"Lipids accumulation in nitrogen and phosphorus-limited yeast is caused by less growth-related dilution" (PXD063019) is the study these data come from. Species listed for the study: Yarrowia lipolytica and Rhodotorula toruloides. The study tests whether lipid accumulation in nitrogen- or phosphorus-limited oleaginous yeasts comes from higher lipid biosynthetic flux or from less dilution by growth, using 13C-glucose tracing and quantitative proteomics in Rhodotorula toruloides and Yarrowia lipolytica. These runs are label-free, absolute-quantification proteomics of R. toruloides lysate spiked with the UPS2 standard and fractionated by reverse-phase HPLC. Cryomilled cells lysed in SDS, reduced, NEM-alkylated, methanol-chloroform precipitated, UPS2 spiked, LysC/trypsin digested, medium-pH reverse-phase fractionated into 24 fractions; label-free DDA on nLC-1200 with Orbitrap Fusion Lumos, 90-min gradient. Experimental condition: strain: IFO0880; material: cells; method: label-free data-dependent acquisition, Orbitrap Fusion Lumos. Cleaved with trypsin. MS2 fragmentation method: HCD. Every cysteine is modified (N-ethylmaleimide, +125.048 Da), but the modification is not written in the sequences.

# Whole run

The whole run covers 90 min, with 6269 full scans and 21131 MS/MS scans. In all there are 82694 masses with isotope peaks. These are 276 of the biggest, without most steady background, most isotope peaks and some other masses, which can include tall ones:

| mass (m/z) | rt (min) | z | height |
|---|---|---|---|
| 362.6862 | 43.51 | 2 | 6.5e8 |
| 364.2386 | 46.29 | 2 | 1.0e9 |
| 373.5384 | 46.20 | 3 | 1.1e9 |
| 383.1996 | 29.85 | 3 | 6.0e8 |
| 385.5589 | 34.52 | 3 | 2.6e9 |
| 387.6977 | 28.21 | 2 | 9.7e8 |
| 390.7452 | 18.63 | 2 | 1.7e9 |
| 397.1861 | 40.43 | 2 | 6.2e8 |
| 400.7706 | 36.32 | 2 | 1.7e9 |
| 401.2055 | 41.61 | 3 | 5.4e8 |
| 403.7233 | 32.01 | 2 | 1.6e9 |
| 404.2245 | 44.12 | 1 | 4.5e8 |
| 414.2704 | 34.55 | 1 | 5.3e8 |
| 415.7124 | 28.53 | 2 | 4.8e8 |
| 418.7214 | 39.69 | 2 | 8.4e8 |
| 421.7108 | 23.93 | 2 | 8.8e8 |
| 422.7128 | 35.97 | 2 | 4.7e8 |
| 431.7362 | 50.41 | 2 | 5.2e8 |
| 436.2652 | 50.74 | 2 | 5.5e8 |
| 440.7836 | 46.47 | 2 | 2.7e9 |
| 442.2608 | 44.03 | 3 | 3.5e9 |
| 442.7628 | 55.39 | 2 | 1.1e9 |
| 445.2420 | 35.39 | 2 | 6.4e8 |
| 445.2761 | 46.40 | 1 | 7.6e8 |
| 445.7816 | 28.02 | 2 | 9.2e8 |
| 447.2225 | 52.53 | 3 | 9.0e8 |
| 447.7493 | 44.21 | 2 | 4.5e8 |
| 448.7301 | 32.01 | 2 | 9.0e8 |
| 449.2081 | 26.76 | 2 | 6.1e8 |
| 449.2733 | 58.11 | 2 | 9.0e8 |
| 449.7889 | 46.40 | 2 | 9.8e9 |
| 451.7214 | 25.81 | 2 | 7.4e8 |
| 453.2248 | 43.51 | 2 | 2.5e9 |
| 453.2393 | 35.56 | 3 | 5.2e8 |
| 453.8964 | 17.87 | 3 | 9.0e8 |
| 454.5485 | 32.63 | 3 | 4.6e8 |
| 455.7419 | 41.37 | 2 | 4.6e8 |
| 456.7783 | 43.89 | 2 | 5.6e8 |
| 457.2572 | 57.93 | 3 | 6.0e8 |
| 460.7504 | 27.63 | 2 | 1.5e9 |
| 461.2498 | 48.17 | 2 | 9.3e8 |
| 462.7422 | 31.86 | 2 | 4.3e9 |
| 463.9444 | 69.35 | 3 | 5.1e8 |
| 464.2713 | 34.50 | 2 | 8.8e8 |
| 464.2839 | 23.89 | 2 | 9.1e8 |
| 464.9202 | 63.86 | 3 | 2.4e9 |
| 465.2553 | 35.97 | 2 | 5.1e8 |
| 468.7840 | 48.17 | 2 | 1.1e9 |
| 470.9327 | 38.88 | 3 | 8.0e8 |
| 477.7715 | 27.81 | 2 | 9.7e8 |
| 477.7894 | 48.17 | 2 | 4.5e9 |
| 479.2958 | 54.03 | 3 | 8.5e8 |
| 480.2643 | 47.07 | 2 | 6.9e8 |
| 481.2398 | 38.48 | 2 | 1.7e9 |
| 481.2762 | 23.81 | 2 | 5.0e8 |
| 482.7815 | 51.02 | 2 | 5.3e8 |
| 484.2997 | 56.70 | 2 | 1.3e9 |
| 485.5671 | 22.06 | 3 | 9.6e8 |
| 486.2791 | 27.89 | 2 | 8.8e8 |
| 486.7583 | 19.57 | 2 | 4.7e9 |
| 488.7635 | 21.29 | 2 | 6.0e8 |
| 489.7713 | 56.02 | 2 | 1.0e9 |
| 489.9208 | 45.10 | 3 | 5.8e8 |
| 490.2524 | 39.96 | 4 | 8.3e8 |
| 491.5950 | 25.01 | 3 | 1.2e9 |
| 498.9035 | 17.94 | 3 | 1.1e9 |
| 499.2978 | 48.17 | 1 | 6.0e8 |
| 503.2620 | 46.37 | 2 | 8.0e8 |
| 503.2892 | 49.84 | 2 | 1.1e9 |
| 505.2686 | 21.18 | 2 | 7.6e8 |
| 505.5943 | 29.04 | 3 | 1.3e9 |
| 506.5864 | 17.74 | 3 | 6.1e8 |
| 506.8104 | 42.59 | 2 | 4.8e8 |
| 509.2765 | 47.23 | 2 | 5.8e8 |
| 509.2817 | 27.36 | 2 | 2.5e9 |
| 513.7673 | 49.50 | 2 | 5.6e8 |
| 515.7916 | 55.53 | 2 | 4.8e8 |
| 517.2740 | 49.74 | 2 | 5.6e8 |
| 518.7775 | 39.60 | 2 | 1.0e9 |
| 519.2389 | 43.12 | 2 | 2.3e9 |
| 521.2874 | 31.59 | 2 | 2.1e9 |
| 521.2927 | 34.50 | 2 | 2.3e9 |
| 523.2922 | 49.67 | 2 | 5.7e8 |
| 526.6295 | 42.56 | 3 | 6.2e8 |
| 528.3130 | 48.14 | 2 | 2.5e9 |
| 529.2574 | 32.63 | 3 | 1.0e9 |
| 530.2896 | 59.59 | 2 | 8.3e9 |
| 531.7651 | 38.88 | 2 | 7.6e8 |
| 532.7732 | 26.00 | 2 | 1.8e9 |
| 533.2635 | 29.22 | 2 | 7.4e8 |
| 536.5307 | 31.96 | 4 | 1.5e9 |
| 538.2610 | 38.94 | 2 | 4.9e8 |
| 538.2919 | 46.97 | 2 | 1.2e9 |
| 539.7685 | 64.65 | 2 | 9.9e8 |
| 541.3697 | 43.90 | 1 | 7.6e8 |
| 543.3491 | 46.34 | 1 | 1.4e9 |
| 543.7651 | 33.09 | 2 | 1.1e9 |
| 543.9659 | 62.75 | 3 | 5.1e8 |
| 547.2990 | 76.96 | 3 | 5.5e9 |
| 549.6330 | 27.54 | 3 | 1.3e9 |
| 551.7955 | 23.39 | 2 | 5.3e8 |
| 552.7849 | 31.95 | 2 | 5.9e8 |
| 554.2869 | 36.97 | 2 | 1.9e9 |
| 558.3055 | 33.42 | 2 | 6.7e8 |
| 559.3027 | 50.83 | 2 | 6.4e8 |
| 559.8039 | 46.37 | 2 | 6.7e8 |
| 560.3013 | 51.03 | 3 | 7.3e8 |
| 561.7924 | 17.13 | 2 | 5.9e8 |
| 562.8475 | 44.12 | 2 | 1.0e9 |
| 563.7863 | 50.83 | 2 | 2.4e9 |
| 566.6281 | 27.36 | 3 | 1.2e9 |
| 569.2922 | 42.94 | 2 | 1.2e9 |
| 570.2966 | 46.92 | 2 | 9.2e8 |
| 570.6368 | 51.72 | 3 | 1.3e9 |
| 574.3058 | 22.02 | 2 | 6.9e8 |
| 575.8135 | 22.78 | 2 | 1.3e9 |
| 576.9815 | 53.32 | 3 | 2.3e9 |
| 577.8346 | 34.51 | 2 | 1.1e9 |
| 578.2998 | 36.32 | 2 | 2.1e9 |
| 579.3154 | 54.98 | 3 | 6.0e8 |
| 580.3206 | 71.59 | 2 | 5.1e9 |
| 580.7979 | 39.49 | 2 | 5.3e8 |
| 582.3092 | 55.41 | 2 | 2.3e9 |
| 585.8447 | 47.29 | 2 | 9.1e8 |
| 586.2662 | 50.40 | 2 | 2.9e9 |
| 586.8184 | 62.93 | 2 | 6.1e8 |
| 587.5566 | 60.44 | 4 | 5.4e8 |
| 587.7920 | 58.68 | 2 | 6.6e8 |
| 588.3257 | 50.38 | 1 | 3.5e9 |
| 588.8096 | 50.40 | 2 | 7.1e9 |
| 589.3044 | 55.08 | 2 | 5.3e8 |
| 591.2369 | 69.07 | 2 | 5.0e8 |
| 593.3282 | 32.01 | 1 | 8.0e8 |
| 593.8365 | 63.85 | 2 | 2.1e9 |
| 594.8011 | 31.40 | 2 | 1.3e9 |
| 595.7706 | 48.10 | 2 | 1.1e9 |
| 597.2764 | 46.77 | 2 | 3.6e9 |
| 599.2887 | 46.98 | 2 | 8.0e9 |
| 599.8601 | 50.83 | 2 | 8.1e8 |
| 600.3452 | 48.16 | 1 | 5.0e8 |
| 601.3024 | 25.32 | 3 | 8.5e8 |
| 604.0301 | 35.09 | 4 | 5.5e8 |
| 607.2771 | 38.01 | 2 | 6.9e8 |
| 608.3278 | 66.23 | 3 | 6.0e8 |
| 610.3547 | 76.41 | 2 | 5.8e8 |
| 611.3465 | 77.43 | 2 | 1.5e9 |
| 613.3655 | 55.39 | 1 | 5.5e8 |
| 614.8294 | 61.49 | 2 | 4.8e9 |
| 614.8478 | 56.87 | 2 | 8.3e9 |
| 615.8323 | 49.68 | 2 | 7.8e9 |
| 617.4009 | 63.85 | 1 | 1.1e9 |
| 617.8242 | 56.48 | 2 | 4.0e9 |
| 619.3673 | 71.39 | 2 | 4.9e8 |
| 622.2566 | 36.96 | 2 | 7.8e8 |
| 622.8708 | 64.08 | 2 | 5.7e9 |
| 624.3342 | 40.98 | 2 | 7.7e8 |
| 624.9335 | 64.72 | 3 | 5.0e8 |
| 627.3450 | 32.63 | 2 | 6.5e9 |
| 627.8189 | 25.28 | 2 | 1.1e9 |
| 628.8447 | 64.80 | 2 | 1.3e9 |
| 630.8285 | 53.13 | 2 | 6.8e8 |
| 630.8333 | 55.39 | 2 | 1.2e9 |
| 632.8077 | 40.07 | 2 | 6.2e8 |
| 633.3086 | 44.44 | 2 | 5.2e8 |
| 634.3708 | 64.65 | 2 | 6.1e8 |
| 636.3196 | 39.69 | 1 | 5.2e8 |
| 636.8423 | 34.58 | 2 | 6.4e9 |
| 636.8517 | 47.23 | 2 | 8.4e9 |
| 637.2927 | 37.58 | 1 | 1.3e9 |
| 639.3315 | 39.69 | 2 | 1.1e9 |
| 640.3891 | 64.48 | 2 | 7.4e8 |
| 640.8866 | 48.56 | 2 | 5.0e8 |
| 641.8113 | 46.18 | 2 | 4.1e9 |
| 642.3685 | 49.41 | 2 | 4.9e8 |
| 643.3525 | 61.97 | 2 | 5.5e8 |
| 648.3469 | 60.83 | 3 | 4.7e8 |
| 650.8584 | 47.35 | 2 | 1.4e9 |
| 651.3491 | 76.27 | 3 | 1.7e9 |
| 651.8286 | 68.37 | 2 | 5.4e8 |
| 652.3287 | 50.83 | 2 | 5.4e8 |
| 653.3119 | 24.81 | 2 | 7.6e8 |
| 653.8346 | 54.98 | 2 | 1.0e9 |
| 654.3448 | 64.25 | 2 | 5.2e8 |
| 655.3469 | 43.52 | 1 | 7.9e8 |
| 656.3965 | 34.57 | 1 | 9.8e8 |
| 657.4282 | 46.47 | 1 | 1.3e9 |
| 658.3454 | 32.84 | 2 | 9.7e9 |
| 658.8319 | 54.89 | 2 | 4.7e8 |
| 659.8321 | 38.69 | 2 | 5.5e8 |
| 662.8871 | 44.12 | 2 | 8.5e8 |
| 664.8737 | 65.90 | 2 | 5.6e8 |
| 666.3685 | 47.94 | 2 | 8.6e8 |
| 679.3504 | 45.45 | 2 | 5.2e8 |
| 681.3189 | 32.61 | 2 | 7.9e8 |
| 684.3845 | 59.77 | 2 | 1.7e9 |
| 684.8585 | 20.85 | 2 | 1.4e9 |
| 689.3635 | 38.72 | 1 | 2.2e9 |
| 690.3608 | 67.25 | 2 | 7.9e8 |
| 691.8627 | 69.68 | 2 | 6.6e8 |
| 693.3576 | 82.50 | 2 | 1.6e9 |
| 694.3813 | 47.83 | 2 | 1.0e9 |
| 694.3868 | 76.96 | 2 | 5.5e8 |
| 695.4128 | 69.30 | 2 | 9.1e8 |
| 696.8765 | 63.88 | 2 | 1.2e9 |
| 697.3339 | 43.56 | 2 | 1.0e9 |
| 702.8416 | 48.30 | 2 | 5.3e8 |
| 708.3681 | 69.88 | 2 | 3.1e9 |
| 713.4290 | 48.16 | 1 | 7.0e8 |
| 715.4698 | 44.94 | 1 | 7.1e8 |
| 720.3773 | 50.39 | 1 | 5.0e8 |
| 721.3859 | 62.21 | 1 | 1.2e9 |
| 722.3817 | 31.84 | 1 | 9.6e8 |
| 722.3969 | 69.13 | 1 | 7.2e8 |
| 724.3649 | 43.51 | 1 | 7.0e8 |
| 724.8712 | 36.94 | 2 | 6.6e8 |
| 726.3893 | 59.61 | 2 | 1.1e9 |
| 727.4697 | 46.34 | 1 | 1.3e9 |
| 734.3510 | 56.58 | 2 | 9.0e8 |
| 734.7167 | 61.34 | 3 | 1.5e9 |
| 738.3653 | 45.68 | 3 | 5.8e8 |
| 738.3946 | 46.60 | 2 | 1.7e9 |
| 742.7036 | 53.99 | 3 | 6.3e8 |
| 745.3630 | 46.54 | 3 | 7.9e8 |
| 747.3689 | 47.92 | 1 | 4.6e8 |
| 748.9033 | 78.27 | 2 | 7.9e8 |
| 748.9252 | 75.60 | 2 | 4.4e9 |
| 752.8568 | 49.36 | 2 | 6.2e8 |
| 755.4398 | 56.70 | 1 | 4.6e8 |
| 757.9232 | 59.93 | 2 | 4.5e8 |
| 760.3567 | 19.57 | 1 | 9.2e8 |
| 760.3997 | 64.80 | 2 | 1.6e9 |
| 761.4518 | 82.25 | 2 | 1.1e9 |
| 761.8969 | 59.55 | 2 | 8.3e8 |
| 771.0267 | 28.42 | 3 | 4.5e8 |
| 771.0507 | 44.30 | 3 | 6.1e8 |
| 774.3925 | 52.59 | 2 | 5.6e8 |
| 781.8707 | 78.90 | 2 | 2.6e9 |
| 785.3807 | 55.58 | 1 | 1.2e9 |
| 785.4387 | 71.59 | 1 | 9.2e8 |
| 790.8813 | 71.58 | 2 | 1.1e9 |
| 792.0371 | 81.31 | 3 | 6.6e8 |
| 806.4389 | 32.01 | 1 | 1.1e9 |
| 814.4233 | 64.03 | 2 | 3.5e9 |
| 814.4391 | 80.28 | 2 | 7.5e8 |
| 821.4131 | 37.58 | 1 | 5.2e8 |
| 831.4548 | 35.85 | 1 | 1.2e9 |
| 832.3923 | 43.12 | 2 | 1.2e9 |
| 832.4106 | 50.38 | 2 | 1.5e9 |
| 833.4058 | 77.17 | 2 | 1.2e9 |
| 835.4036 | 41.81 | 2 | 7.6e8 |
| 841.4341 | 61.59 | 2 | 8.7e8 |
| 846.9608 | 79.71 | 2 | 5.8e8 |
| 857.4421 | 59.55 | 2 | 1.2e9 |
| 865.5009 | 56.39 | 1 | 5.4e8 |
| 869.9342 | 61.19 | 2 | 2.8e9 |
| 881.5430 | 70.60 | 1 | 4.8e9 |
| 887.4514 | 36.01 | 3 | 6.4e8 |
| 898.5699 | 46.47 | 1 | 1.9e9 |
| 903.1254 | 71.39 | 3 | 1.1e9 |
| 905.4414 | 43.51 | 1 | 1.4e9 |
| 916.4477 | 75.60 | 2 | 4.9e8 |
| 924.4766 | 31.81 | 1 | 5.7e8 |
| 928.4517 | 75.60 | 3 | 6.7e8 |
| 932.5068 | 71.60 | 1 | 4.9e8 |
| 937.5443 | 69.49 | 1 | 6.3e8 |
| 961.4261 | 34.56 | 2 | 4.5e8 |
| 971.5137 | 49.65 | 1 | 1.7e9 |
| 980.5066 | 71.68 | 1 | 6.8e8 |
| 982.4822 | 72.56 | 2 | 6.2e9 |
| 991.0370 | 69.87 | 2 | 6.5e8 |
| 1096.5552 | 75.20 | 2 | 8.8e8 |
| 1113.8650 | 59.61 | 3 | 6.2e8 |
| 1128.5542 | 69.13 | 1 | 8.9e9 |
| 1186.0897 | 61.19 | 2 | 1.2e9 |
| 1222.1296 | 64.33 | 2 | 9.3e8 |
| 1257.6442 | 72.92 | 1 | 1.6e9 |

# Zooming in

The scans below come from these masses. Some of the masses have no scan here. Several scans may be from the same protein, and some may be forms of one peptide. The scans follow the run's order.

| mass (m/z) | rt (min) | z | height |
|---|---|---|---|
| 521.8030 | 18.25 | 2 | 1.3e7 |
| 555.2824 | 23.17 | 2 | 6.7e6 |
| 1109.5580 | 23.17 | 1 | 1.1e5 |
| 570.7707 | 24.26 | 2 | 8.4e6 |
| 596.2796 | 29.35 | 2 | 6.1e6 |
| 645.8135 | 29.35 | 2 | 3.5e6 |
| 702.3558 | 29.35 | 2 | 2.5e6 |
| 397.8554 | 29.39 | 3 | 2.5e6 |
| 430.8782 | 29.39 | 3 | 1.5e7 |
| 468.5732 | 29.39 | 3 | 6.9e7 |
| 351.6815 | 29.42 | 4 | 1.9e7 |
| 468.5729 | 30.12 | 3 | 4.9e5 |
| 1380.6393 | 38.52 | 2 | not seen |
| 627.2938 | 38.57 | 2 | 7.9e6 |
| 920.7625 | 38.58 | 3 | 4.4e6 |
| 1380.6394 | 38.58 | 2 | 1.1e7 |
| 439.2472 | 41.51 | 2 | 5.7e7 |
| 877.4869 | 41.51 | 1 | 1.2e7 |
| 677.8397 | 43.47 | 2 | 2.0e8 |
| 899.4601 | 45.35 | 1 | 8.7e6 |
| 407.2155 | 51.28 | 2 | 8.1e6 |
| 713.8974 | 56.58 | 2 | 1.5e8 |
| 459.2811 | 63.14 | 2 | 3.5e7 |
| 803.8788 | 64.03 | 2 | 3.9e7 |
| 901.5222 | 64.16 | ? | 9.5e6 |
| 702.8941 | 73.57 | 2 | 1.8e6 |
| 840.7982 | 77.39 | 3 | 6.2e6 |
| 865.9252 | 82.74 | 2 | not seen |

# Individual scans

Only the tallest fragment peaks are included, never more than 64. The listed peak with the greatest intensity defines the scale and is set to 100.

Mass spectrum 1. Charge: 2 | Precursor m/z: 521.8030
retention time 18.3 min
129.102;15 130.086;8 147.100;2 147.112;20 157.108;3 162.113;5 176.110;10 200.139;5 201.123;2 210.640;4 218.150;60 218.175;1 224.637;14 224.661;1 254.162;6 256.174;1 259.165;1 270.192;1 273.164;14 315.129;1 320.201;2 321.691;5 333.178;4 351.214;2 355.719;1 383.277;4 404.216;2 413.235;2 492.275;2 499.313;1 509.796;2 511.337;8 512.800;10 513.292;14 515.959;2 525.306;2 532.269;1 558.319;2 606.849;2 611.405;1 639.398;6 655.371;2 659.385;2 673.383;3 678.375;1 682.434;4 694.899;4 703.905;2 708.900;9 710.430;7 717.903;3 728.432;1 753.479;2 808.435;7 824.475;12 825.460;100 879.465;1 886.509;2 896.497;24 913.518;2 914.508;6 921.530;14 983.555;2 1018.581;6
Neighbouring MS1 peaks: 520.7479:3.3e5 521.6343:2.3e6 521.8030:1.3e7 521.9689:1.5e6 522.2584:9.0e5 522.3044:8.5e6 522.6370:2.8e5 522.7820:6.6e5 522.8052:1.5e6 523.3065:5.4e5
First choice: RLLQQADAK
Est. probability: 99%
Interpreted peaks: 129.10: y1-18, 130.09: y1-17, 147.11: y1, 200.14: y2-18, 201.12: y2-17, 218.15: y2, 256.17: b4^2, 270.19: b2, 315.13: internal-QAD, 320.20: b5^2, 333.18: y3, 355.72: b6^2, 383.28: b3, 404.22: y4, 413.24: b7^2, 511.34: b4, 512.80: precursor-18^2, 513.29: precursor-17^2, 532.27: y5, 611.41: a5, 639.40: b5, 682.43: a6, 710.43: b6, 808.44: b7-17, 825.46: b7, 879.47: b8-17, 886.51: y8, 896.50: b8

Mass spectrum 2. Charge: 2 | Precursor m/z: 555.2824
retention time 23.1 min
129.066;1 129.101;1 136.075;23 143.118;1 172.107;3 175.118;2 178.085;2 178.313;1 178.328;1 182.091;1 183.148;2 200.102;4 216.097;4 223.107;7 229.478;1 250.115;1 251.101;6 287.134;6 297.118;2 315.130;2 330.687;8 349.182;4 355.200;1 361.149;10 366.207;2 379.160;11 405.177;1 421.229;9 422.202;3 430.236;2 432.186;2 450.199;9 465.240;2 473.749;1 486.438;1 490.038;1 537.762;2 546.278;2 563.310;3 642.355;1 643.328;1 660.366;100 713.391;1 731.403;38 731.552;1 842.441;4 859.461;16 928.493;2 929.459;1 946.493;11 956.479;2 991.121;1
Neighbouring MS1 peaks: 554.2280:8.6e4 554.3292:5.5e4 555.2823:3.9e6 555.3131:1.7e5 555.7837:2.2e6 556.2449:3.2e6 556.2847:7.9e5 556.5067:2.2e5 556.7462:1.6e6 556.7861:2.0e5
First choice: YSQAPITSSR
Est. probability: 99%
Interpreted peaks: 136.08: Y immonium, 172.11: internal-QA-28, 175.12: y1, 200.10: internal-QA, 216.10: internal-SQ, 223.11: a2, 251.10: b2, 287.13: internal-SQA, 330.69: y6^2, 349.18: y3, 361.15: b3-18, 366.21: y7^2, 379.16: b3, 421.23: y8-18^2, 422.20: a4, 430.24: y8^2, 432.19: b4-18, 450.20: b4, 465.24: y9-17^2, 473.75: y9^2, 546.28: precursor-18^2, 563.31: y5, 642.36: y6-18, 660.37: y6, 713.39: y7-18, 731.40: y7, 842.44: y8-17, 859.46: y8, 929.46: y9-17, 946.49: y9

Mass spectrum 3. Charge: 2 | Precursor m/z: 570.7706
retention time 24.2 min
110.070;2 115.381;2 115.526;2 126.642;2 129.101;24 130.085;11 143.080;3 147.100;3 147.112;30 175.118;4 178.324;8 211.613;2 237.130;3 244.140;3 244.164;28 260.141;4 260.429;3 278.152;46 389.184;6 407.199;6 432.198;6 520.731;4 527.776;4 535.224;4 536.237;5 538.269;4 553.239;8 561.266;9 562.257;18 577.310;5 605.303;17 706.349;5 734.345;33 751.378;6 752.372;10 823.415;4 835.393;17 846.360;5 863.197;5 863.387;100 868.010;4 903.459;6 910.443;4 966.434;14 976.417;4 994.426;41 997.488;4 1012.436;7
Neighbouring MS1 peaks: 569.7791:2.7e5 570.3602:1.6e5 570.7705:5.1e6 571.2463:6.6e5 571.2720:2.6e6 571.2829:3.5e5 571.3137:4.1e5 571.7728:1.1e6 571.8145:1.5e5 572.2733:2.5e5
First choice: REYGVEEMK
Est. probability: 75%
Interpreted peaks: 129.10: y1-18, 130.09: y1-17, 147.11: y1, 260.14: y2-18, 278.15: y2, 389.18: y3-18, 407.20: y3, 432.20: b7^2, 536.24: y4, 562.26: precursor-17^2, 577.31: a5, 605.30: b5, 706.35: a6, 734.35: b6, 835.39: a7, 846.36: b7-17, 863.39: b7, 966.43: a8, 976.42: b8-18, 994.43: b8

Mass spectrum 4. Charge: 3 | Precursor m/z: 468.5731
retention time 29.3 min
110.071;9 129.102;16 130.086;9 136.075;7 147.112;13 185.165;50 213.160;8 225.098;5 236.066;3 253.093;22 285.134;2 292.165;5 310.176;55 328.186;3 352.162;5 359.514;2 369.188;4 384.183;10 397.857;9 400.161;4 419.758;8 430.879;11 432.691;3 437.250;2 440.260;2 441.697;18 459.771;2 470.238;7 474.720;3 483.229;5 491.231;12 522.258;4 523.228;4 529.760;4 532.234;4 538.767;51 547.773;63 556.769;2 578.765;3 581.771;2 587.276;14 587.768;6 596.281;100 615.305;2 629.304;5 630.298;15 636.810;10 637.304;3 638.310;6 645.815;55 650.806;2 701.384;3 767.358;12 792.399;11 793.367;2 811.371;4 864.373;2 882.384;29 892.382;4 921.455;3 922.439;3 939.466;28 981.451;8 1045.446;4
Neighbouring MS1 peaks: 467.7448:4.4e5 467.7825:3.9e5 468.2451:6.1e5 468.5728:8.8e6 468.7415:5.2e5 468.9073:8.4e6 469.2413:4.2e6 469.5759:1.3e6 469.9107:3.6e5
First choice: LVDHFNRPDYK
Est. probability: 99%
Interpreted peaks: 110.07: H immonium, 129.10: y1-18, 130.09: y1-17, 136.08: Y immonium, 147.11: y1, 185.17: a2, 213.16: b2, 225.10: internal-DH-28, 253.09: internal-DH, 285.13: internal-HF, 292.17: y2-18, 310.18: y2, 328.19: b3, 352.16: internal-VDH, 359.51: y8^3, 369.19: internal-RPD, 397.86: y9^3, 400.16: internal-DHF, 430.88: y10^3, 470.24: y7^2, 483.23: internal-NRPD, 522.26: y4, 529.76: y8-18^2, 538.77: y8^2, 547.77: b9^2, 587.28: y9-18^2, 587.77: y9-17^2, 596.28: y9^2, 629.30: b10^2, 636.81: y10-18^2, 637.30: y10-17^2, 645.82: y10^2, 792.40: y6, 921.46: y7-18, 922.44: y7-17, 939.47: y7

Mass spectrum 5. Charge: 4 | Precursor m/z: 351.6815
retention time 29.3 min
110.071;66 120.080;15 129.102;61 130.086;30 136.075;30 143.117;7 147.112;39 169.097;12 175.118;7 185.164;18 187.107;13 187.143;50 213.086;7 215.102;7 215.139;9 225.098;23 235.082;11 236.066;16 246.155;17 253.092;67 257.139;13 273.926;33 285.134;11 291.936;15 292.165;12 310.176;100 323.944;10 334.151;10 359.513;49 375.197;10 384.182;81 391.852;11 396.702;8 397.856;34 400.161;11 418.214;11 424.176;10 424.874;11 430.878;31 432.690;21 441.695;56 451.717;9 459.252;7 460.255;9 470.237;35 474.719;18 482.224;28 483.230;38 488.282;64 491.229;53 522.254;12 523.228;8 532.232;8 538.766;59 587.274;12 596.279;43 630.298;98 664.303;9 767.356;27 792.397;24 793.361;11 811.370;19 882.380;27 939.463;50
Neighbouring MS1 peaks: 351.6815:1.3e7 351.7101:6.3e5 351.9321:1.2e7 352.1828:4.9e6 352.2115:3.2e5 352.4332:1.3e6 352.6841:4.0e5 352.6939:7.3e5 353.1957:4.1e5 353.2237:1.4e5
Same neutral mass as scan 4, in a different charge state and at about the same time. The peaks in common include scan 4's y6, y7, y7^2, y8^2, y8^3, y9^2, y9^3 and y10^3.
First choice: LVDHFNRPDYK
Est. probability: 99%
Interpreted peaks: 110.07: H immonium, 120.08: F immonium, 129.10: y1-18, 130.09: y1-17, 136.08: Y immonium, 147.11: y1, 185.16: a2, 292.17: y2-18, 310.18: y2, 359.51: y8^3, 396.70: y6^2, 397.86: y9^3, 400.16: internal-DHF, 430.88: y10^3, 470.24: y7^2, 483.23: internal-NRPD, 522.25: y4, 538.77: y8^2, 587.27: y9-18^2, 596.28: y9^2, 792.40: y6, 939.46: y7

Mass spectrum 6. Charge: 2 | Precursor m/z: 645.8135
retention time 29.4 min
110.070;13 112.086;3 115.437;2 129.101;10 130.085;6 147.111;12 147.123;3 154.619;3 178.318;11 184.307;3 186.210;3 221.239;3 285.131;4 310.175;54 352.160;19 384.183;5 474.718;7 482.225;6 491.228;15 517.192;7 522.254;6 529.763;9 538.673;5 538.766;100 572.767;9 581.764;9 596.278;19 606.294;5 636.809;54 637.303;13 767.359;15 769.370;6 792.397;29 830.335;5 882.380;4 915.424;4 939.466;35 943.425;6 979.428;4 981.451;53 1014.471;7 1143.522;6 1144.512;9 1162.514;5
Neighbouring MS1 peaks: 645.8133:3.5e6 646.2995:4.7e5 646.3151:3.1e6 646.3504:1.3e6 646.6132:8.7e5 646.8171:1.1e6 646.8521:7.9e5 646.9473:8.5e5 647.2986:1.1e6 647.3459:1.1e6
Relative to scan 5, this peptide measures about 113.08 Da lighter. The peaks in common include scan 5's y1, y2, y4, y6, y7, y8^2 and y9^2.
First choice: VDHFNRPDYK
Est. probability: 99%
Interpreted peaks: 110.07: H immonium, 112.09: R-17 immonium, 129.10: y1-18, 130.09: y1-17, 147.11: y1, 285.13: internal-HF, 310.18: y2, 352.16: b3, 482.23: b8-18^2, 491.23: b8^2, 522.25: y4, 529.76: y8-18^2, 538.77: y8^2, 596.28: y9^2, 636.81: precursor-18^2, 637.30: precursor-17^2, 769.37: b6, 792.40: y6, 939.47: y7, 981.45: b8, 1144.51: b9

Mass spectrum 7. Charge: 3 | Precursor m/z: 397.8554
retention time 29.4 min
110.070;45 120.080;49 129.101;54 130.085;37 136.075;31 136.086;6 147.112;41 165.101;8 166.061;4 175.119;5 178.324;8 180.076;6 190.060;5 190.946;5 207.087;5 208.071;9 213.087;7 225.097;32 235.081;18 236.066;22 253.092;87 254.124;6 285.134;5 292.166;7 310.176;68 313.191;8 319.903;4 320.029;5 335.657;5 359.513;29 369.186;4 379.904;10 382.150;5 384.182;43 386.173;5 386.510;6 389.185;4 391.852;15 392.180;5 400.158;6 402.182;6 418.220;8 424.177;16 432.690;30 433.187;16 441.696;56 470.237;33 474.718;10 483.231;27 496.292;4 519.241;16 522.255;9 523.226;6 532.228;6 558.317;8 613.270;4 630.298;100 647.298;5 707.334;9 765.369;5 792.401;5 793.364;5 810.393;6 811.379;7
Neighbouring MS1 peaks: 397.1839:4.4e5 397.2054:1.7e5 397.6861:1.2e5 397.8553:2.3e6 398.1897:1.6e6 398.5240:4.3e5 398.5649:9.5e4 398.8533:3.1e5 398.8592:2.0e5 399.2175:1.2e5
Against scan 6, the neutral mass is about 99.07 Da lighter. Shared peaks include scan 6's y1, y2, y4 and y6. Shifted by that mass, divided by the ion's charge: scan 6's b3 to 253.09 (b2 here), b8^2 to 441.70 (b7^2 here).
First choice: DHFNRPDYK
Est. probability: 99%
Interpreted peaks: 110.07: H immonium, 120.08: F immonium, 129.10: y1-18, 130.09: y1-17, 136.08: Y immonium, 147.11: y1, 213.09: internal-PD, 225.10: a2, 235.08: b2-18, 253.09: b2, 285.13: internal-HF, 292.17: y2-18, 310.18: y2, 335.66: b5^2, 359.51: y8^3, 369.19: internal-RPD, 382.15: b3-18, 384.18: b6^2, 391.85: precursor-18^3, 392.18: precursor-17^3, 400.16: b3, 418.22: internal-FNR, 432.69: b7-18^2, 433.19: b7-17^2, 441.70: b7^2, 470.24: y7^2, 483.23: internal-NRPD, 522.26: y4, 523.23: b8^2, 792.40: y6

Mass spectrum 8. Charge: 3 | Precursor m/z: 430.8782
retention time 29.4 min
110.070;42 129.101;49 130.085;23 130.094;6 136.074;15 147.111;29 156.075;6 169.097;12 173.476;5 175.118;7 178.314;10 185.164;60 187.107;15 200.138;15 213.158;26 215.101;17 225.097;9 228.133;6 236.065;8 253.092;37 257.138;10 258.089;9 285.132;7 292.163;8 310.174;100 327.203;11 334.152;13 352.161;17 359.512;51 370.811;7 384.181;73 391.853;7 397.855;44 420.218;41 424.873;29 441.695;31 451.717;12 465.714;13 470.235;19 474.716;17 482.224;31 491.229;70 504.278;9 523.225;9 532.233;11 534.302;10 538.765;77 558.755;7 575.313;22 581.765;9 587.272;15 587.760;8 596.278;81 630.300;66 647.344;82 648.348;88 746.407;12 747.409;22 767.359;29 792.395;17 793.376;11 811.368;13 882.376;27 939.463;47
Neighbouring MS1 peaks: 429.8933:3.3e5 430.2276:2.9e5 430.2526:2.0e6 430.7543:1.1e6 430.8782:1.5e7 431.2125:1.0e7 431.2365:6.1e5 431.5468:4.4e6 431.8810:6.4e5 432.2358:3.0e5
Same neutral mass as scan 6, in a different charge state and at about the same time. Shared peaks include scan 6's b3, b8^2, y1, y2, y6, y7, y8^2 and y9^2.
First choice: VDHFNRPDYK
Est. probability: 99%
Interpreted peaks: 110.07: H immonium, 129.10: y1-18, 130.09: y1-17, 136.07: Y immonium, 147.11: y1, 187.11: a2, 215.10: b2, 292.16: y2-18, 310.17: y2, 334.15: b3-18, 352.16: b3, 359.51: y8^3, 397.86: y9^3, 424.87: precursor-18^3, 470.24: y7^2, 482.22: b8-18^2, 491.23: b8^2, 538.77: y8^2, 587.27: y9-18^2, 587.76: y9-17^2, 596.28: y9^2, 792.40: y6, 939.46: y7

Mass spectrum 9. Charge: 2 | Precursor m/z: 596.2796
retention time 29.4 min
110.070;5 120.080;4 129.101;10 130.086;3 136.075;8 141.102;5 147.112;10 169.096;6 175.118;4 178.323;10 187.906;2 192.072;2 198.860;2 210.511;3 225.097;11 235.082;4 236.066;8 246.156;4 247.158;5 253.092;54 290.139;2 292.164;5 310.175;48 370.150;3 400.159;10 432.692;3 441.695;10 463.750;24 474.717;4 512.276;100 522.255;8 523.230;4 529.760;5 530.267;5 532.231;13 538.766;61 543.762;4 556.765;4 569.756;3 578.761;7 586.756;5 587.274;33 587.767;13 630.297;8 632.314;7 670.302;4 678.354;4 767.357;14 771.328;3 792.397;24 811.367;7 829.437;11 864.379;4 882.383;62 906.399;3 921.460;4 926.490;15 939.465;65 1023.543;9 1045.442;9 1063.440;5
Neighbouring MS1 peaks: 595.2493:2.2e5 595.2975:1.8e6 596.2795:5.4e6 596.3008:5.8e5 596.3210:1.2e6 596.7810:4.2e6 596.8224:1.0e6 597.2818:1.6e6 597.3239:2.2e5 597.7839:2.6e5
Same neutral mass as scan 7, in a different charge state and at about the same time. Recurring here: that scan's b2, b3, b7^2, b8^2, y1, y2, y4 and y6.
First choice: DHFNRPDYK
Est. probability: 99%
Interpreted peaks: 110.07: H immonium, 120.08: F immonium, 129.10: y1-18, 130.09: y1-17, 136.08: Y immonium, 147.11: y1, 225.10: a2, 235.08: b2-18, 253.09: b2, 292.16: y2-18, 310.18: y2, 400.16: b3, 432.69: b7-18^2, 441.70: b7^2, 522.26: y4, 523.23: b8^2, 529.76: y8-18^2, 530.27: y8-18^2 iso1, 538.77: y8^2, 587.27: precursor-18^2, 587.77: precursor-17^2, 670.30: b5, 678.35: y5, 767.36: b6, 792.40: y6, 864.38: b7-18, 882.38: b7, 921.46: y7-18, 939.47: y7, 1045.44: b8

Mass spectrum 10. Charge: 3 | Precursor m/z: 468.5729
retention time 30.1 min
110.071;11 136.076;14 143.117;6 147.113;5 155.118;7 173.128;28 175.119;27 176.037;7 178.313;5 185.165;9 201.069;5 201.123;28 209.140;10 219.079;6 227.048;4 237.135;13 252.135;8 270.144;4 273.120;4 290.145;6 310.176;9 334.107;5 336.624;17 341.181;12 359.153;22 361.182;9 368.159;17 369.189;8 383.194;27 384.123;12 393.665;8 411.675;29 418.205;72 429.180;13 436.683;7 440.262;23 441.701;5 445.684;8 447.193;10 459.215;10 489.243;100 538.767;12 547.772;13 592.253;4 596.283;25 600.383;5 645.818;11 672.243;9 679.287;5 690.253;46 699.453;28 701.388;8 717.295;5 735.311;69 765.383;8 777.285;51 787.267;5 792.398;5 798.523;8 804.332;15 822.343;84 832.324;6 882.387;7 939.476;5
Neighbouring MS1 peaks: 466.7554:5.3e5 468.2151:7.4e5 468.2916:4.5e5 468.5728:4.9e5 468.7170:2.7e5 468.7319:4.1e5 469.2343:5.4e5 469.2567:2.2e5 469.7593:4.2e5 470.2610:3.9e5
Same neutral mass as scan 5, in a different charge state. Shared peaks include that scan's y1, y2, y6, y7, y8^2 and y9^2.
First choice: LVDHFNRPDYK
Est. probability: 90%
Interpreted peaks: 110.07: H immonium, 136.08: Y immonium, 147.11: y1, 185.17: a2, 310.18: y2, 538.77: y8^2, 547.77: b9^2, 596.28: y9^2, 645.82: y10^2, 792.40: y6, 939.48: y7

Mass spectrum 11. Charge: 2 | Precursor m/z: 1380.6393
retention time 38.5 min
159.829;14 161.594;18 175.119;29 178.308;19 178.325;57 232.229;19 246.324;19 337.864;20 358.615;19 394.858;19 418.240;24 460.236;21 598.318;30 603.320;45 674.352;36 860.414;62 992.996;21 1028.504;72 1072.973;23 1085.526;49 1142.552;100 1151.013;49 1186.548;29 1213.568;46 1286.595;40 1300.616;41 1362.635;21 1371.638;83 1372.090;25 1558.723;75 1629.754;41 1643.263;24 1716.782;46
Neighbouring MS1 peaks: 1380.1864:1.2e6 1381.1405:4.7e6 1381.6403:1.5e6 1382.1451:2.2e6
First choice: TSSLAGVNADGASAGSNSAGGPAGEAGQTAAR
Est. probability: 99%
Interpreted peaks: 175.12: y1, 418.24: y4, 460.24: b5, 598.32: b7-18, 603.32: y6, 674.35: y7, 860.41: y9, 1028.50: y11, 1072.97: y25^2, 1085.53: y12, 1142.55: y13, 1151.01: y27^2, 1186.55: y28^2, 1213.57: y14, 1286.60: y30^2, 1300.62: y15, 1371.64: precursor-18^2, 1558.72: y18, 1629.75: y19, 1716.78: y20

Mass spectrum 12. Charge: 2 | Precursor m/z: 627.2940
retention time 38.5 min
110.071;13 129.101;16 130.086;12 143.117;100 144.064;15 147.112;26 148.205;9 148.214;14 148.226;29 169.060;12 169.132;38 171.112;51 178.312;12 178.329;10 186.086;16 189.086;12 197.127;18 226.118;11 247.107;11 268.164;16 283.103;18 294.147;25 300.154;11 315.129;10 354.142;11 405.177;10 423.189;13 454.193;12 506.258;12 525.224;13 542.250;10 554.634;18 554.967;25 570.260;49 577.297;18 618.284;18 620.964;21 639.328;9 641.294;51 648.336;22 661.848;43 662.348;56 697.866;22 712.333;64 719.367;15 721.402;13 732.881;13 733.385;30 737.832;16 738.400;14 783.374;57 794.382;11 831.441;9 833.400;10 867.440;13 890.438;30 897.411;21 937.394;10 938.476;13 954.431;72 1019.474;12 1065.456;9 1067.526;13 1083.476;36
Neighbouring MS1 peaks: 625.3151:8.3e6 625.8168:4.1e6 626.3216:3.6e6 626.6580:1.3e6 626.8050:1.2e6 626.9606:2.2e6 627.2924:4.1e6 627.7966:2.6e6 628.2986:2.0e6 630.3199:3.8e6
First choice: GLEGNAAAFEM[Oxidation]K
Est. probability: 99%
Interpreted peaks: 129.10: y1-18, 130.09: y1-17, 143.12: a2, 147.11: y1, 171.11: b2, 186.09: internal-NA, 294.15: y2, 300.15: b3, 405.18: y3-18, 423.19: y3, 454.19: b5-17, 506.26: y4-64, 525.22: b6-17, 542.25: b6, 570.26: y4, 577.30: y5-64, 618.28: precursor-18^2, 641.29: y5, 648.34: y6-64, 712.33: y6, 719.37: y7-64, 783.37: y7, 890.44: y9-64, 897.41: y8, 937.39: y9-17, 954.43: y9, 1019.47: y10-64, 1065.46: y10-18, 1083.48: y10

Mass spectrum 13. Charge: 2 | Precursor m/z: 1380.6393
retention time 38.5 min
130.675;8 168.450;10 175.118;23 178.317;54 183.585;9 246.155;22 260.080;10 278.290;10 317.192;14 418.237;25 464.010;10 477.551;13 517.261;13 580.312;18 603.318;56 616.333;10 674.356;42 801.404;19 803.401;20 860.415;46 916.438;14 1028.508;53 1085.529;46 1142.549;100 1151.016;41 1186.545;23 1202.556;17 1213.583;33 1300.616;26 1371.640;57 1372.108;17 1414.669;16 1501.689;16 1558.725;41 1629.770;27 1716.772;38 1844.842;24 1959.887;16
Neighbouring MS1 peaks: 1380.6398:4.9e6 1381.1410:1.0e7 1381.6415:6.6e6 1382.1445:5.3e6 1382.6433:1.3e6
The same precursor as scan 11 and at about the same time. Shared peaks include that scan's y13, y14, y15, y18, y19, y20, y27^2 and y28^2.
First choice: TSSLAGVNADGASAGSNSAGGPAGEAGQTAAR
Est. probability: 99%
Interpreted peaks: 175.12: y1, 246.16: y2, 317.19: y3, 418.24: y4, 517.26: b6, 603.32: y6, 616.33: b7, 674.36: y7, 801.40: b9, 803.40: y8, 860.42: y9, 916.44: b10, 1028.51: y11, 1085.53: y12, 1142.55: y13, 1151.02: y27^2, 1186.55: y28^2, 1202.56: b14, 1213.58: y14, 1300.62: y15, 1371.64: precursor-18^2, 1372.11: precursor-17^2, 1414.67: y16, 1501.69: y17, 1558.73: y18, 1629.77: y19, 1716.77: y20, 1844.84: y22, 1959.89: y23

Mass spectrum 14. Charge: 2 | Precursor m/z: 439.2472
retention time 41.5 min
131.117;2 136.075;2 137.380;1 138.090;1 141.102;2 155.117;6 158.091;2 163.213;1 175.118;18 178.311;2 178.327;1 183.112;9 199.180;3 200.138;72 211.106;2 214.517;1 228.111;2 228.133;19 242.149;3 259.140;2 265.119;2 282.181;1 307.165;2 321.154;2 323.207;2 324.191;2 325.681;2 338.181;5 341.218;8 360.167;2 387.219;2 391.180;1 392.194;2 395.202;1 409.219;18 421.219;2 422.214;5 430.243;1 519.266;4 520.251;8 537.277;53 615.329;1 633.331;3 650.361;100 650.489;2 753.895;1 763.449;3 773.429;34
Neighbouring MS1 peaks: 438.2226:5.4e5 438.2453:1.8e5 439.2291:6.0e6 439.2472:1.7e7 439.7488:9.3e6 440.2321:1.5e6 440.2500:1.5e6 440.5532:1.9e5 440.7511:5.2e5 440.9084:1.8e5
First choice: NLLQAYR
Est. probability: 99%
Interpreted peaks: 136.08: Y immonium, 158.09: y1-17, 175.12: y1, 200.14: a2, 211.11: b2-17, 228.13: b2, 242.15: internal-LQ, 321.15: y2-17, 323.21: b3-18, 324.19: b3-17, 325.68: y5^2, 338.18: y2, 341.22: b3, 392.19: y3-17, 409.22: y3, 430.24: precursor-18^2, 519.27: y4-18, 520.25: y4-17, 537.28: y4, 633.33: y5-17, 650.36: y5, 763.45: y6

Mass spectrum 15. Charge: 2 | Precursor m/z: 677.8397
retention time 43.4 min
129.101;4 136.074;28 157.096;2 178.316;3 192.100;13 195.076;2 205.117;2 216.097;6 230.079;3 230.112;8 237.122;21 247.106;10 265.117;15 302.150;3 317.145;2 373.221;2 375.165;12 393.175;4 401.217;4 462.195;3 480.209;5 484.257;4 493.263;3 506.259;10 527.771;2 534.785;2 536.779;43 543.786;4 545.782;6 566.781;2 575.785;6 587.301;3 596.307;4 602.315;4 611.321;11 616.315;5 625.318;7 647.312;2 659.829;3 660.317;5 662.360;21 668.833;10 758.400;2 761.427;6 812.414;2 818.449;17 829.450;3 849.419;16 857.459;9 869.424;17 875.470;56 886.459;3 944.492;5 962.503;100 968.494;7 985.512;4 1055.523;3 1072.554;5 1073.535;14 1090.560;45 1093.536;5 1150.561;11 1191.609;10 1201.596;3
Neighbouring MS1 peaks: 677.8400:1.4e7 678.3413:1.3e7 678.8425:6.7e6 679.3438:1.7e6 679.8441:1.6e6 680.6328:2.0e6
First choice: YTQSGGVRPFGVS
Est. probability: 99%
Interpreted peaks: 129.10: internal-GV-28, 136.07: Y immonium, 157.10: internal-GV, 205.12: y2, 216.10: internal-QS, 230.11: internal-TQ, 237.12: a2, 247.11: b2-18, 265.12: b2, 302.15: internal-PFG, 317.15: internal-TQS, 375.17: b3-18, 393.18: b3, 401.22: y8-17^2, 462.20: b4-18, 480.21: b4, 506.26: y5, 536.78: y11-18^2, 545.78: y11^2, 566.78: b11-18^2, 575.79: b11^2, 587.30: y12-18^2, 596.31: y12^2, 616.32: b12-18^2, 625.32: b12^2, 662.36: y6, 668.83: precursor-18^2, 761.43: y7, 818.45: y8, 849.42: b8, 857.46: y9-18, 875.47: y9, 944.49: y10-18, 962.50: y10, 1072.55: y11-18, 1073.54: y11-17, 1090.56: y11, 1093.54: b10, 1150.56: b11, 1191.61: y12

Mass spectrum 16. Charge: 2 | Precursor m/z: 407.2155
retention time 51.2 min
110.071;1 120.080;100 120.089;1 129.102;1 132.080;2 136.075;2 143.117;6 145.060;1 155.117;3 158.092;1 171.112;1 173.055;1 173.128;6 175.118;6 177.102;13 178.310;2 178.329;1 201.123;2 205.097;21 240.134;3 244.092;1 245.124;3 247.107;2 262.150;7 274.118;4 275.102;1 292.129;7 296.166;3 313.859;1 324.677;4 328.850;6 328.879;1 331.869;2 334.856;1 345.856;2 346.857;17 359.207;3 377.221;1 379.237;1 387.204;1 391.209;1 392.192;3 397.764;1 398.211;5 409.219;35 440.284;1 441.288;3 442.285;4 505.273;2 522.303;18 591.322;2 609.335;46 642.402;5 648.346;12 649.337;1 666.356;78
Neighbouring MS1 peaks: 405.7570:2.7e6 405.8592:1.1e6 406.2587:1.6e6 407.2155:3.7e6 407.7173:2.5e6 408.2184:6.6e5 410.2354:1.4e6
First choice: FGSLFSR
Est. probability: 99%
Interpreted peaks: 120.08: F immonium, 145.06: internal-GS, 158.09: y1-17, 173.13: internal-SL-28, 175.12: y1, 177.10: a2, 201.12: internal-SL, 205.10: b2, 245.12: y2-17, 262.15: y2, 274.12: b3-18, 292.13: b3, 296.17: y5-18^2, 324.68: y6-18^2, 387.20: b4-18, 391.21: y3-18, 392.19: y3-17, 398.21: precursor-18^2, 409.22: y3, 505.27: y4-17, 522.30: y4, 591.32: y5-18, 609.34: y5, 648.35: y6-18, 666.36: y6

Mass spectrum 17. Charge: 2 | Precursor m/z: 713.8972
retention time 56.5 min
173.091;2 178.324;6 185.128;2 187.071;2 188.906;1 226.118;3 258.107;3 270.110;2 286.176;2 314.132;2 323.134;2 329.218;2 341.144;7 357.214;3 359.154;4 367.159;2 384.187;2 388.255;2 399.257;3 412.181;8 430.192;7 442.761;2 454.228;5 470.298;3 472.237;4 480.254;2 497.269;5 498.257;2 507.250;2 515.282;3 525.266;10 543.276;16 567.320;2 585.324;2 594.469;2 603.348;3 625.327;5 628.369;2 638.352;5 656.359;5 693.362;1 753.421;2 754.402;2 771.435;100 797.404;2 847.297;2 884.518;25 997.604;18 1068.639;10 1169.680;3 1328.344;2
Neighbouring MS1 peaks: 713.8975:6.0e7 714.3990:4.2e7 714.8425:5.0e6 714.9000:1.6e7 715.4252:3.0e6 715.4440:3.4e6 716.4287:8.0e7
First choice: ADATALIPASQLQK
Est. probability: 99%
Interpreted peaks: 173.09: internal-AT, 185.13: internal-AL, 187.07: b2, 258.11: b3, 286.18: internal-TAL, 341.14: b4-18, 357.21: internal-ATAL, 359.15: b4, 384.19: internal-PASQ, 388.26: y3, 399.26: internal-TALI, 412.18: b5-18, 430.19: b5, 442.76: y8^2, 497.27: internal-PASQL, 515.28: a6, 525.27: b6-18, 543.28: b6, 603.35: y5, 625.33: internal-PASQLQ, 628.37: a7, 638.35: b7-18, 656.36: b7, 754.40: y7-17, 771.44: y7, 884.52: y8, 997.60: y9, 1068.64: y10, 1169.68: y11

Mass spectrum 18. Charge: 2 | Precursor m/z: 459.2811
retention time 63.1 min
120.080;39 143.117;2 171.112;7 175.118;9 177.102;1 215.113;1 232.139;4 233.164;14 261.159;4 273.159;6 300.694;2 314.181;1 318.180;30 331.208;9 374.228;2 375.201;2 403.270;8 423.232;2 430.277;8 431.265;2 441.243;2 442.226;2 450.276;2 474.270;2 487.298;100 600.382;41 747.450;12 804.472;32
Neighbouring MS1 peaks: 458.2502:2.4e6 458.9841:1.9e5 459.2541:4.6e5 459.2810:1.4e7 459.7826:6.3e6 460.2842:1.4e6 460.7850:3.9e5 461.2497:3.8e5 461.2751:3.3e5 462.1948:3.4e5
First choice: LGFIGVVGR
Est. probability: 99%
Interpreted peaks: 120.08: F immonium, 143.12: a2, 171.11: b2, 175.12: y1, 215.11: y2-17, 232.14: y2, 233.16: internal-FI-28, 261.16: internal-FI, 300.69: y6^2, 314.18: y3-17, 318.18: b3, 331.21: y3, 374.23: y7^2, 375.20: internal-GFIG, 403.27: a4, 430.28: y4, 431.27: b4, 450.28: precursor-18^2, 487.30: y5, 600.38: y6, 747.45: y7, 804.47: y8

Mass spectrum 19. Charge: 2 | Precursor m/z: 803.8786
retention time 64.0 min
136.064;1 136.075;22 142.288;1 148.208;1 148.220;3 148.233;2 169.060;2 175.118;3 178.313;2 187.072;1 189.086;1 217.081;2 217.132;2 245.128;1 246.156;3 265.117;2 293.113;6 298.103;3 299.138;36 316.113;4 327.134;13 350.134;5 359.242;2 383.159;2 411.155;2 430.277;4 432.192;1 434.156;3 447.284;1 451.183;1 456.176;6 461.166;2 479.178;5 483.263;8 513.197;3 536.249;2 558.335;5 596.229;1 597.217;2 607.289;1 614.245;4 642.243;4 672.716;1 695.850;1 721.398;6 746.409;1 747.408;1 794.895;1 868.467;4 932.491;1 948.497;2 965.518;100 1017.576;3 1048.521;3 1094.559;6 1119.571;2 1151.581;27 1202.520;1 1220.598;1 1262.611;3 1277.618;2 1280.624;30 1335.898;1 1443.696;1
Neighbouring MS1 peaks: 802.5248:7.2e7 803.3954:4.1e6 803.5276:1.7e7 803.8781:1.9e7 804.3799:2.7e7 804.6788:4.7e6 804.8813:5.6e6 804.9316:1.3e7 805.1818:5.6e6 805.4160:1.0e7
First choice: YYEGEPFYQAIAR
Est. probability: 99%
Interpreted peaks: 136.08: Y immonium, 169.06: internal-EG-18, 175.12: y1, 187.07: internal-EG, 217.13: internal-PF-28, 245.13: internal-PF, 246.16: y2, 265.12: internal-YE-28, 293.11: internal-YE, 298.10: internal-EGE-18, 299.14: a2, 316.11: internal-EGE, 327.13: b2, 350.13: internal-YEG, 359.24: y3, 430.28: y4, 456.18: b3, 479.18: internal-YEGE, 483.26: y8^2, 513.20: b4, 536.25: internal-PFYQ, 558.34: y5, 607.29: internal-PFYQA, 614.25: a5, 642.24: b5, 721.40: y6, 868.47: y7, 948.50: y8-17, 965.52: y8, 1094.56: y9, 1151.58: y10, 1262.61: y11-18, 1280.62: y11, 1443.70: y12

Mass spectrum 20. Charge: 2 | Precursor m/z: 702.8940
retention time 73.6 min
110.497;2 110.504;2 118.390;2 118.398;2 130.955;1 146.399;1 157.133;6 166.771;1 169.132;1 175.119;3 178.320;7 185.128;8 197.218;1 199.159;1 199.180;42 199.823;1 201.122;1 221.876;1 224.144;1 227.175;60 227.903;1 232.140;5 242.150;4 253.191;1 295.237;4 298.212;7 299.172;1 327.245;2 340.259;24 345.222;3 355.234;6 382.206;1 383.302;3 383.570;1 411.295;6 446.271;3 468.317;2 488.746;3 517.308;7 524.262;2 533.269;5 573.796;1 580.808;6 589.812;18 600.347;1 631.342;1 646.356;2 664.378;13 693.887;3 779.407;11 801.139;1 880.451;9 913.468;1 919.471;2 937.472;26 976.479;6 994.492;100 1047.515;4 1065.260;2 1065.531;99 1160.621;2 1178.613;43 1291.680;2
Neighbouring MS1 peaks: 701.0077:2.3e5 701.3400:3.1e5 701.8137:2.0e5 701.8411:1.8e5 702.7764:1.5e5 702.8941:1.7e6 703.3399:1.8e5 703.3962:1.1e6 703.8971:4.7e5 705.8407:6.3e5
First choice: LLIAGGTDFATLGR
Est. probability: 99%
Interpreted peaks: 157.13: internal-IA-28, 175.12: y1, 185.13: internal-IA, 199.18: a2, 227.18: b2, 232.14: y2, 242.15: internal-IAG, 298.21: internal-LIA, 299.17: internal-IAGG, 340.26: b3, 345.22: y3, 355.23: internal-LIAG, 383.30: a4, 411.30: b4, 446.27: y4, 468.32: b5, 488.75: y10-18^2, 517.31: y5, 524.26: y11-18^2, 533.27: y11^2, 580.81: y12-18^2, 589.81: y12^2, 646.36: y13^2, 664.38: y6, 693.89: precursor-18^2, 779.41: y7, 880.45: y8, 937.47: y9, 976.48: y10-18, 994.49: y10, 1047.52: y11-18, 1065.53: y11, 1178.61: y12

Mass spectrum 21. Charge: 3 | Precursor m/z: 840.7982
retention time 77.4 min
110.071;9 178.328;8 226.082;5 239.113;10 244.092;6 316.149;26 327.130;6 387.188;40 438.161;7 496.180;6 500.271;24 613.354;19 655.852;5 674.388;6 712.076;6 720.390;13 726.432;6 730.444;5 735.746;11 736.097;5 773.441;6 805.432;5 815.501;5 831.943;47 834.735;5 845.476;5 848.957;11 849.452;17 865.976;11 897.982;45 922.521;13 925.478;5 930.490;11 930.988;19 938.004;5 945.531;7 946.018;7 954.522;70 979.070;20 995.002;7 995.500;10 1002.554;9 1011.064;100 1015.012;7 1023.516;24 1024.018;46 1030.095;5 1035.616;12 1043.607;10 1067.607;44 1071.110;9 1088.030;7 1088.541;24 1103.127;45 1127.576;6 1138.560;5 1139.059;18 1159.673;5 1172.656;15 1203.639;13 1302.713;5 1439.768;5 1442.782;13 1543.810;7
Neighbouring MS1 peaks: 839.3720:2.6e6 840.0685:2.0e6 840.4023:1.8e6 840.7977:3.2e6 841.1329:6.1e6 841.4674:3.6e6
First choice: SDIAILLINQHVAEM[Oxidation]IRPTIEK
Est. probability: 90%
Interpreted peaks: 110.07: H immonium, 316.15: b3, 387.19: b4, 500.27: b5, 613.35: b6, 720.39: y12^2, 726.43: b7, 865.98: y15-64^2, 897.98: y15^2, 922.52: y16-64^2, 946.02: y16-17^2, 954.52: y16^2, 979.07: y17-64^2, 1002.55: y17-17^2, 1011.06: y17^2, 1067.61: y18^2, 1103.13: y19^2, 1159.67: y20^2, 1203.64: y10, 1302.71: y11, 1439.77: y12

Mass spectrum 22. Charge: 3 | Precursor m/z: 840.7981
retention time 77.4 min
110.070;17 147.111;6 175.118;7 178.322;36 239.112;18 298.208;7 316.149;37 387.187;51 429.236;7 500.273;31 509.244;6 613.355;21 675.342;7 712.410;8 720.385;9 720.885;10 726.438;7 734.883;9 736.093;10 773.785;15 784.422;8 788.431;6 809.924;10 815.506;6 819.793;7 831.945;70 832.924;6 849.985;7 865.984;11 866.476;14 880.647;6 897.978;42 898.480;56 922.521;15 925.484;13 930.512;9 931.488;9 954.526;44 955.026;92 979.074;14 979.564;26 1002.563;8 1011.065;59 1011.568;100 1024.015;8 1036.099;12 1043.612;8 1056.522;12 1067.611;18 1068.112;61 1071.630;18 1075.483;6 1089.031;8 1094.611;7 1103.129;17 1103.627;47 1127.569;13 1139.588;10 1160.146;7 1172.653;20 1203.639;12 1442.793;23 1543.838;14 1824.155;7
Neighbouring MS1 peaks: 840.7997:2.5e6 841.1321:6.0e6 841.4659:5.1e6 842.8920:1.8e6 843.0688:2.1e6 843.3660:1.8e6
Same precursor as scan 21 and at about the same time. The peaks in common include scan 21's b7, y10, y12^2, y15^2, y16^2, y17^2, y18^2 and y19^2.
First choice: SDIAILLINQHVAEM[Oxidation]IRPTIEK
Est. probability: 90%
Interpreted peaks: 110.07: H immonium, 147.11: y1, 316.15: b3, 387.19: b4, 500.27: b5, 613.36: b6, 720.39: y12^2, 720.89: y12^2 iso1, 726.44: b7, 784.42: y13^2, 832.92: b15^2, 865.98: y15-64^2, 897.98: y15^2, 898.48: y15^2 iso1, 922.52: y16-64^2, 954.53: y16^2, 955.03: y16^2 iso1, 1002.56: y17-17^2, 1011.07: y17^2, 1011.57: y17^2 iso1, 1067.61: y18^2, 1094.61: y19-17^2, 1103.13: y19^2, 1203.64: y10

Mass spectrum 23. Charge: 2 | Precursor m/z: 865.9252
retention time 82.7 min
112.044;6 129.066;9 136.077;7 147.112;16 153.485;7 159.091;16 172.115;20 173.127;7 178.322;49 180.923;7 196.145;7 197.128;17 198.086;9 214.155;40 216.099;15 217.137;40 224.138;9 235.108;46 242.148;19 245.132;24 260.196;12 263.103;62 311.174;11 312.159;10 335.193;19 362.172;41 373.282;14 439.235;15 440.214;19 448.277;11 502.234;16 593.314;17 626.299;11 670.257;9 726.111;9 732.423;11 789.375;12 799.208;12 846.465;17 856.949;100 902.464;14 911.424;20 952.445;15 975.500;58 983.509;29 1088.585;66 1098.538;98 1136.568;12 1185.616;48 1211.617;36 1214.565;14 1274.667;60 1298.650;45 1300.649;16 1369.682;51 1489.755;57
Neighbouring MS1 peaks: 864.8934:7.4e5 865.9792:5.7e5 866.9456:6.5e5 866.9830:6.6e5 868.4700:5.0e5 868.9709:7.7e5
First choice: DFVASIDGTTFEISTK
Est. probability: 99%
Interpreted peaks: 147.11: y1, 235.11: a2, 263.10: b2, 335.19: y3, 362.17: b3, 448.28: y4, 502.23: b5-18, 983.51: y9, 1098.54: y10, 1211.62: y11, 1298.65: y12, 1369.68: y13

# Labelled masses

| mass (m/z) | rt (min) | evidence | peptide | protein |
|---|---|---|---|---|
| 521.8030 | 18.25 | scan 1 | RLLQQADAK | dynamin GTPase (A0A0K3CK64) |
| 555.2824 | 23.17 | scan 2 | YSQAPITSSR | Chitin synthase activator (A0A2S9ZW51) |
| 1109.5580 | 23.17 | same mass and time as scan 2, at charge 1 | YSQAPITSSR | Chitin synthase activator (A0A2S9ZW51) |
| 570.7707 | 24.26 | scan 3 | REYGVEEMK (uncertain) | BY PROTMAP: gi|472588457|gb|EMS25929.1| CRAL/TRIO domain-containing protein [Rhodosporidium toruloides NP11] gi|647396249|emb|CDR38273.1| RHTO0S03e07294g1_1 [Rhodosporidium toruloides] (A0A0K3C4X5), if the peptide is right |
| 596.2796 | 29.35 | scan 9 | DHFNRPDYK | BY PROTMAP: gi|472588457|gb|EMS25929.1| CRAL/TRIO domain-containing protein [Rhodosporidium toruloides NP11] gi|647396249|emb|CDR38273.1| RHTO0S03e07294g1_1 [Rhodosporidium toruloides] (A0A0K3C4X5) |
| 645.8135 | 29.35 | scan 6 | VDHFNRPDYK | BY PROTMAP: gi|472588457|gb|EMS25929.1| CRAL/TRIO domain-containing protein [Rhodosporidium toruloides NP11] gi|647396249|emb|CDR38273.1| RHTO0S03e07294g1_1 [Rhodosporidium toruloides] (A0A0K3C4X5) |
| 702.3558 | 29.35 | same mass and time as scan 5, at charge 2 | LVDHFNRPDYK | BY PROTMAP: gi|472588457|gb|EMS25929.1| CRAL/TRIO domain-containing protein [Rhodosporidium toruloides NP11] gi|647396249|emb|CDR38273.1| RHTO0S03e07294g1_1 [Rhodosporidium toruloides] (A0A0K3C4X5) |
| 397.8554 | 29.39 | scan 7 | DHFNRPDYK | BY PROTMAP: gi|472588457|gb|EMS25929.1| CRAL/TRIO domain-containing protein [Rhodosporidium toruloides NP11] gi|647396249|emb|CDR38273.1| RHTO0S03e07294g1_1 [Rhodosporidium toruloides] (A0A0K3C4X5) |
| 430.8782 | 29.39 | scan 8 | VDHFNRPDYK | BY PROTMAP: gi|472588457|gb|EMS25929.1| CRAL/TRIO domain-containing protein [Rhodosporidium toruloides NP11] gi|647396249|emb|CDR38273.1| RHTO0S03e07294g1_1 [Rhodosporidium toruloides] (A0A0K3C4X5) |
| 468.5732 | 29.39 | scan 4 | LVDHFNRPDYK | BY PROTMAP: gi|472588457|gb|EMS25929.1| CRAL/TRIO domain-containing protein [Rhodosporidium toruloides NP11] gi|647396249|emb|CDR38273.1| RHTO0S03e07294g1_1 [Rhodosporidium toruloides] (A0A0K3C4X5) |
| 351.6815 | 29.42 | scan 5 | LVDHFNRPDYK | BY PROTMAP: gi|472588457|gb|EMS25929.1| CRAL/TRIO domain-containing protein [Rhodosporidium toruloides NP11] gi|647396249|emb|CDR38273.1| RHTO0S03e07294g1_1 [Rhodosporidium toruloides] (A0A0K3C4X5) |
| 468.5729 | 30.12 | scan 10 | LVDHFNRPDYK | BY PROTMAP: gi|472588457|gb|EMS25929.1| CRAL/TRIO domain-containing protein [Rhodosporidium toruloides NP11] gi|647396249|emb|CDR38273.1| RHTO0S03e07294g1_1 [Rhodosporidium toruloides] (A0A0K3C4X5) |
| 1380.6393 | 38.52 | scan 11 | TSSLAGVNADGASAGSNSAGGPAGEAGQTAAR | Chitin synthase activator (A0A2S9ZW51) |
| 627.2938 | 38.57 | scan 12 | GLEGNAAAFEM[Oxidation]K | dynamin GTPase (A0A0K3CK64) |
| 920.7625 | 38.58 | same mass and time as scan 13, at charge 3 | TSSLAGVNADGASAGSNSAGGPAGEAGQTAAR | Chitin synthase activator (A0A2S9ZW51) |
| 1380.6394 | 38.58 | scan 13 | TSSLAGVNADGASAGSNSAGGPAGEAGQTAAR | Chitin synthase activator (A0A2S9ZW51) |
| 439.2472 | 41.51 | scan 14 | NLLQAYR | dynamin GTPase (A0A0K3CK64) |
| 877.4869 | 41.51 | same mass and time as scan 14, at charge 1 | NLLQAYR | dynamin GTPase (A0A0K3CK64) |
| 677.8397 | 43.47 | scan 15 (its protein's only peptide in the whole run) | YTQSGGVRPFGVS | BY PROTMAP: gi|472583753|gb|EMS21377.1| 20S proteasome subunit alpha 4 [Rhodosporidium toruloides NP11] gi|647402171|emb|CDR48451.1| RHTO0S18e00342g1_1 [Rhodosporidium toruloides] (A0A0K3CH20) (rests on one peptide) |
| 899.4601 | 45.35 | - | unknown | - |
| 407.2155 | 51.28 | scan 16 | FGSLFSR | BY PROTMAP: gi|472588457|gb|EMS25929.1| CRAL/TRIO domain-containing protein [Rhodosporidium toruloides NP11] gi|647396249|emb|CDR38273.1| RHTO0S03e07294g1_1 [Rhodosporidium toruloides] (A0A0K3C4X5) |
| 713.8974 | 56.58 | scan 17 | ADATALIPASQLQK | BY PROTMAP: gi|472588457|gb|EMS25929.1| CRAL/TRIO domain-containing protein [Rhodosporidium toruloides NP11] gi|647396249|emb|CDR38273.1| RHTO0S03e07294g1_1 [Rhodosporidium toruloides] (A0A0K3C4X5) |
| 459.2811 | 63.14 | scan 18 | LGFIGVVGR | dynamin GTPase (A0A0K3CK64) |
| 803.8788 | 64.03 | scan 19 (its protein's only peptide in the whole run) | YYEGEPFYQAIAR | BY PROTMAP: gi|472585002|gb|EMS22577.1| sterol 24-C-methyltransferase [Rhodosporidium toruloides NP11] gi|647400861|emb|CDR46685.1| RHTO0S13e00188g1_1 [Rhodosporidium toruloides] (A0A0K3C8B6) (rests on one peptide) |
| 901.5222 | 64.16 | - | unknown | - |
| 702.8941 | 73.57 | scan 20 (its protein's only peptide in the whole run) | LLIAGGTDFATLGR | Regulator of chromosome condensation 1/beta-lactamase-inhibitor protein II (A0A2T0AFZ0) (rests on one peptide) |
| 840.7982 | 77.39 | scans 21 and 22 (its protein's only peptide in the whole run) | SDIAILLINQHVAEM[Oxidation]IRPTIEK | V-type proton ATPase subunit F (A0A061AH36) (rests on one peptide) |
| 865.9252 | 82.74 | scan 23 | DFVASIDGTTFEISTK | dynamin GTPase (A0A0K3CK64) |

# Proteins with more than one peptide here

- Scans 1, 12, 14, 18 and 23: 5 peptides of dynamin GTPase (FGENESH: predicted gene_9.12, A0A0K3CK64). These scans cover residues 264-272, 375-390, 549-557, 737-748 and 846-852 of its 862 residues.
- Scans 2, 11 and 13: 2 peptides of Chitin synthase activator (AAT19DRAFT_11639, A0A2S9ZW51). These scans cover residues 24-55 and 190-199 of its 832 residues.
- Scans 4, 5, 6, 7, 8, 9, 10, 16 and 17: 5 peptides of BY PROTMAP: gi|472588457|gb|EMS25929.1| CRAL/TRIO domain-containing protein [Rhodosporidium toruloides NP11] gi|647396249|emb|CDR38273.1| RHTO0S03e07294g1_1 [Rhodosporidium toruloides] (FGENESH: predicted gene_1.565, A0A0K3C4X5). These scans cover residues 49-59, 82-88 and 291-304 of its 463 residues. Scan 3 may belong here too.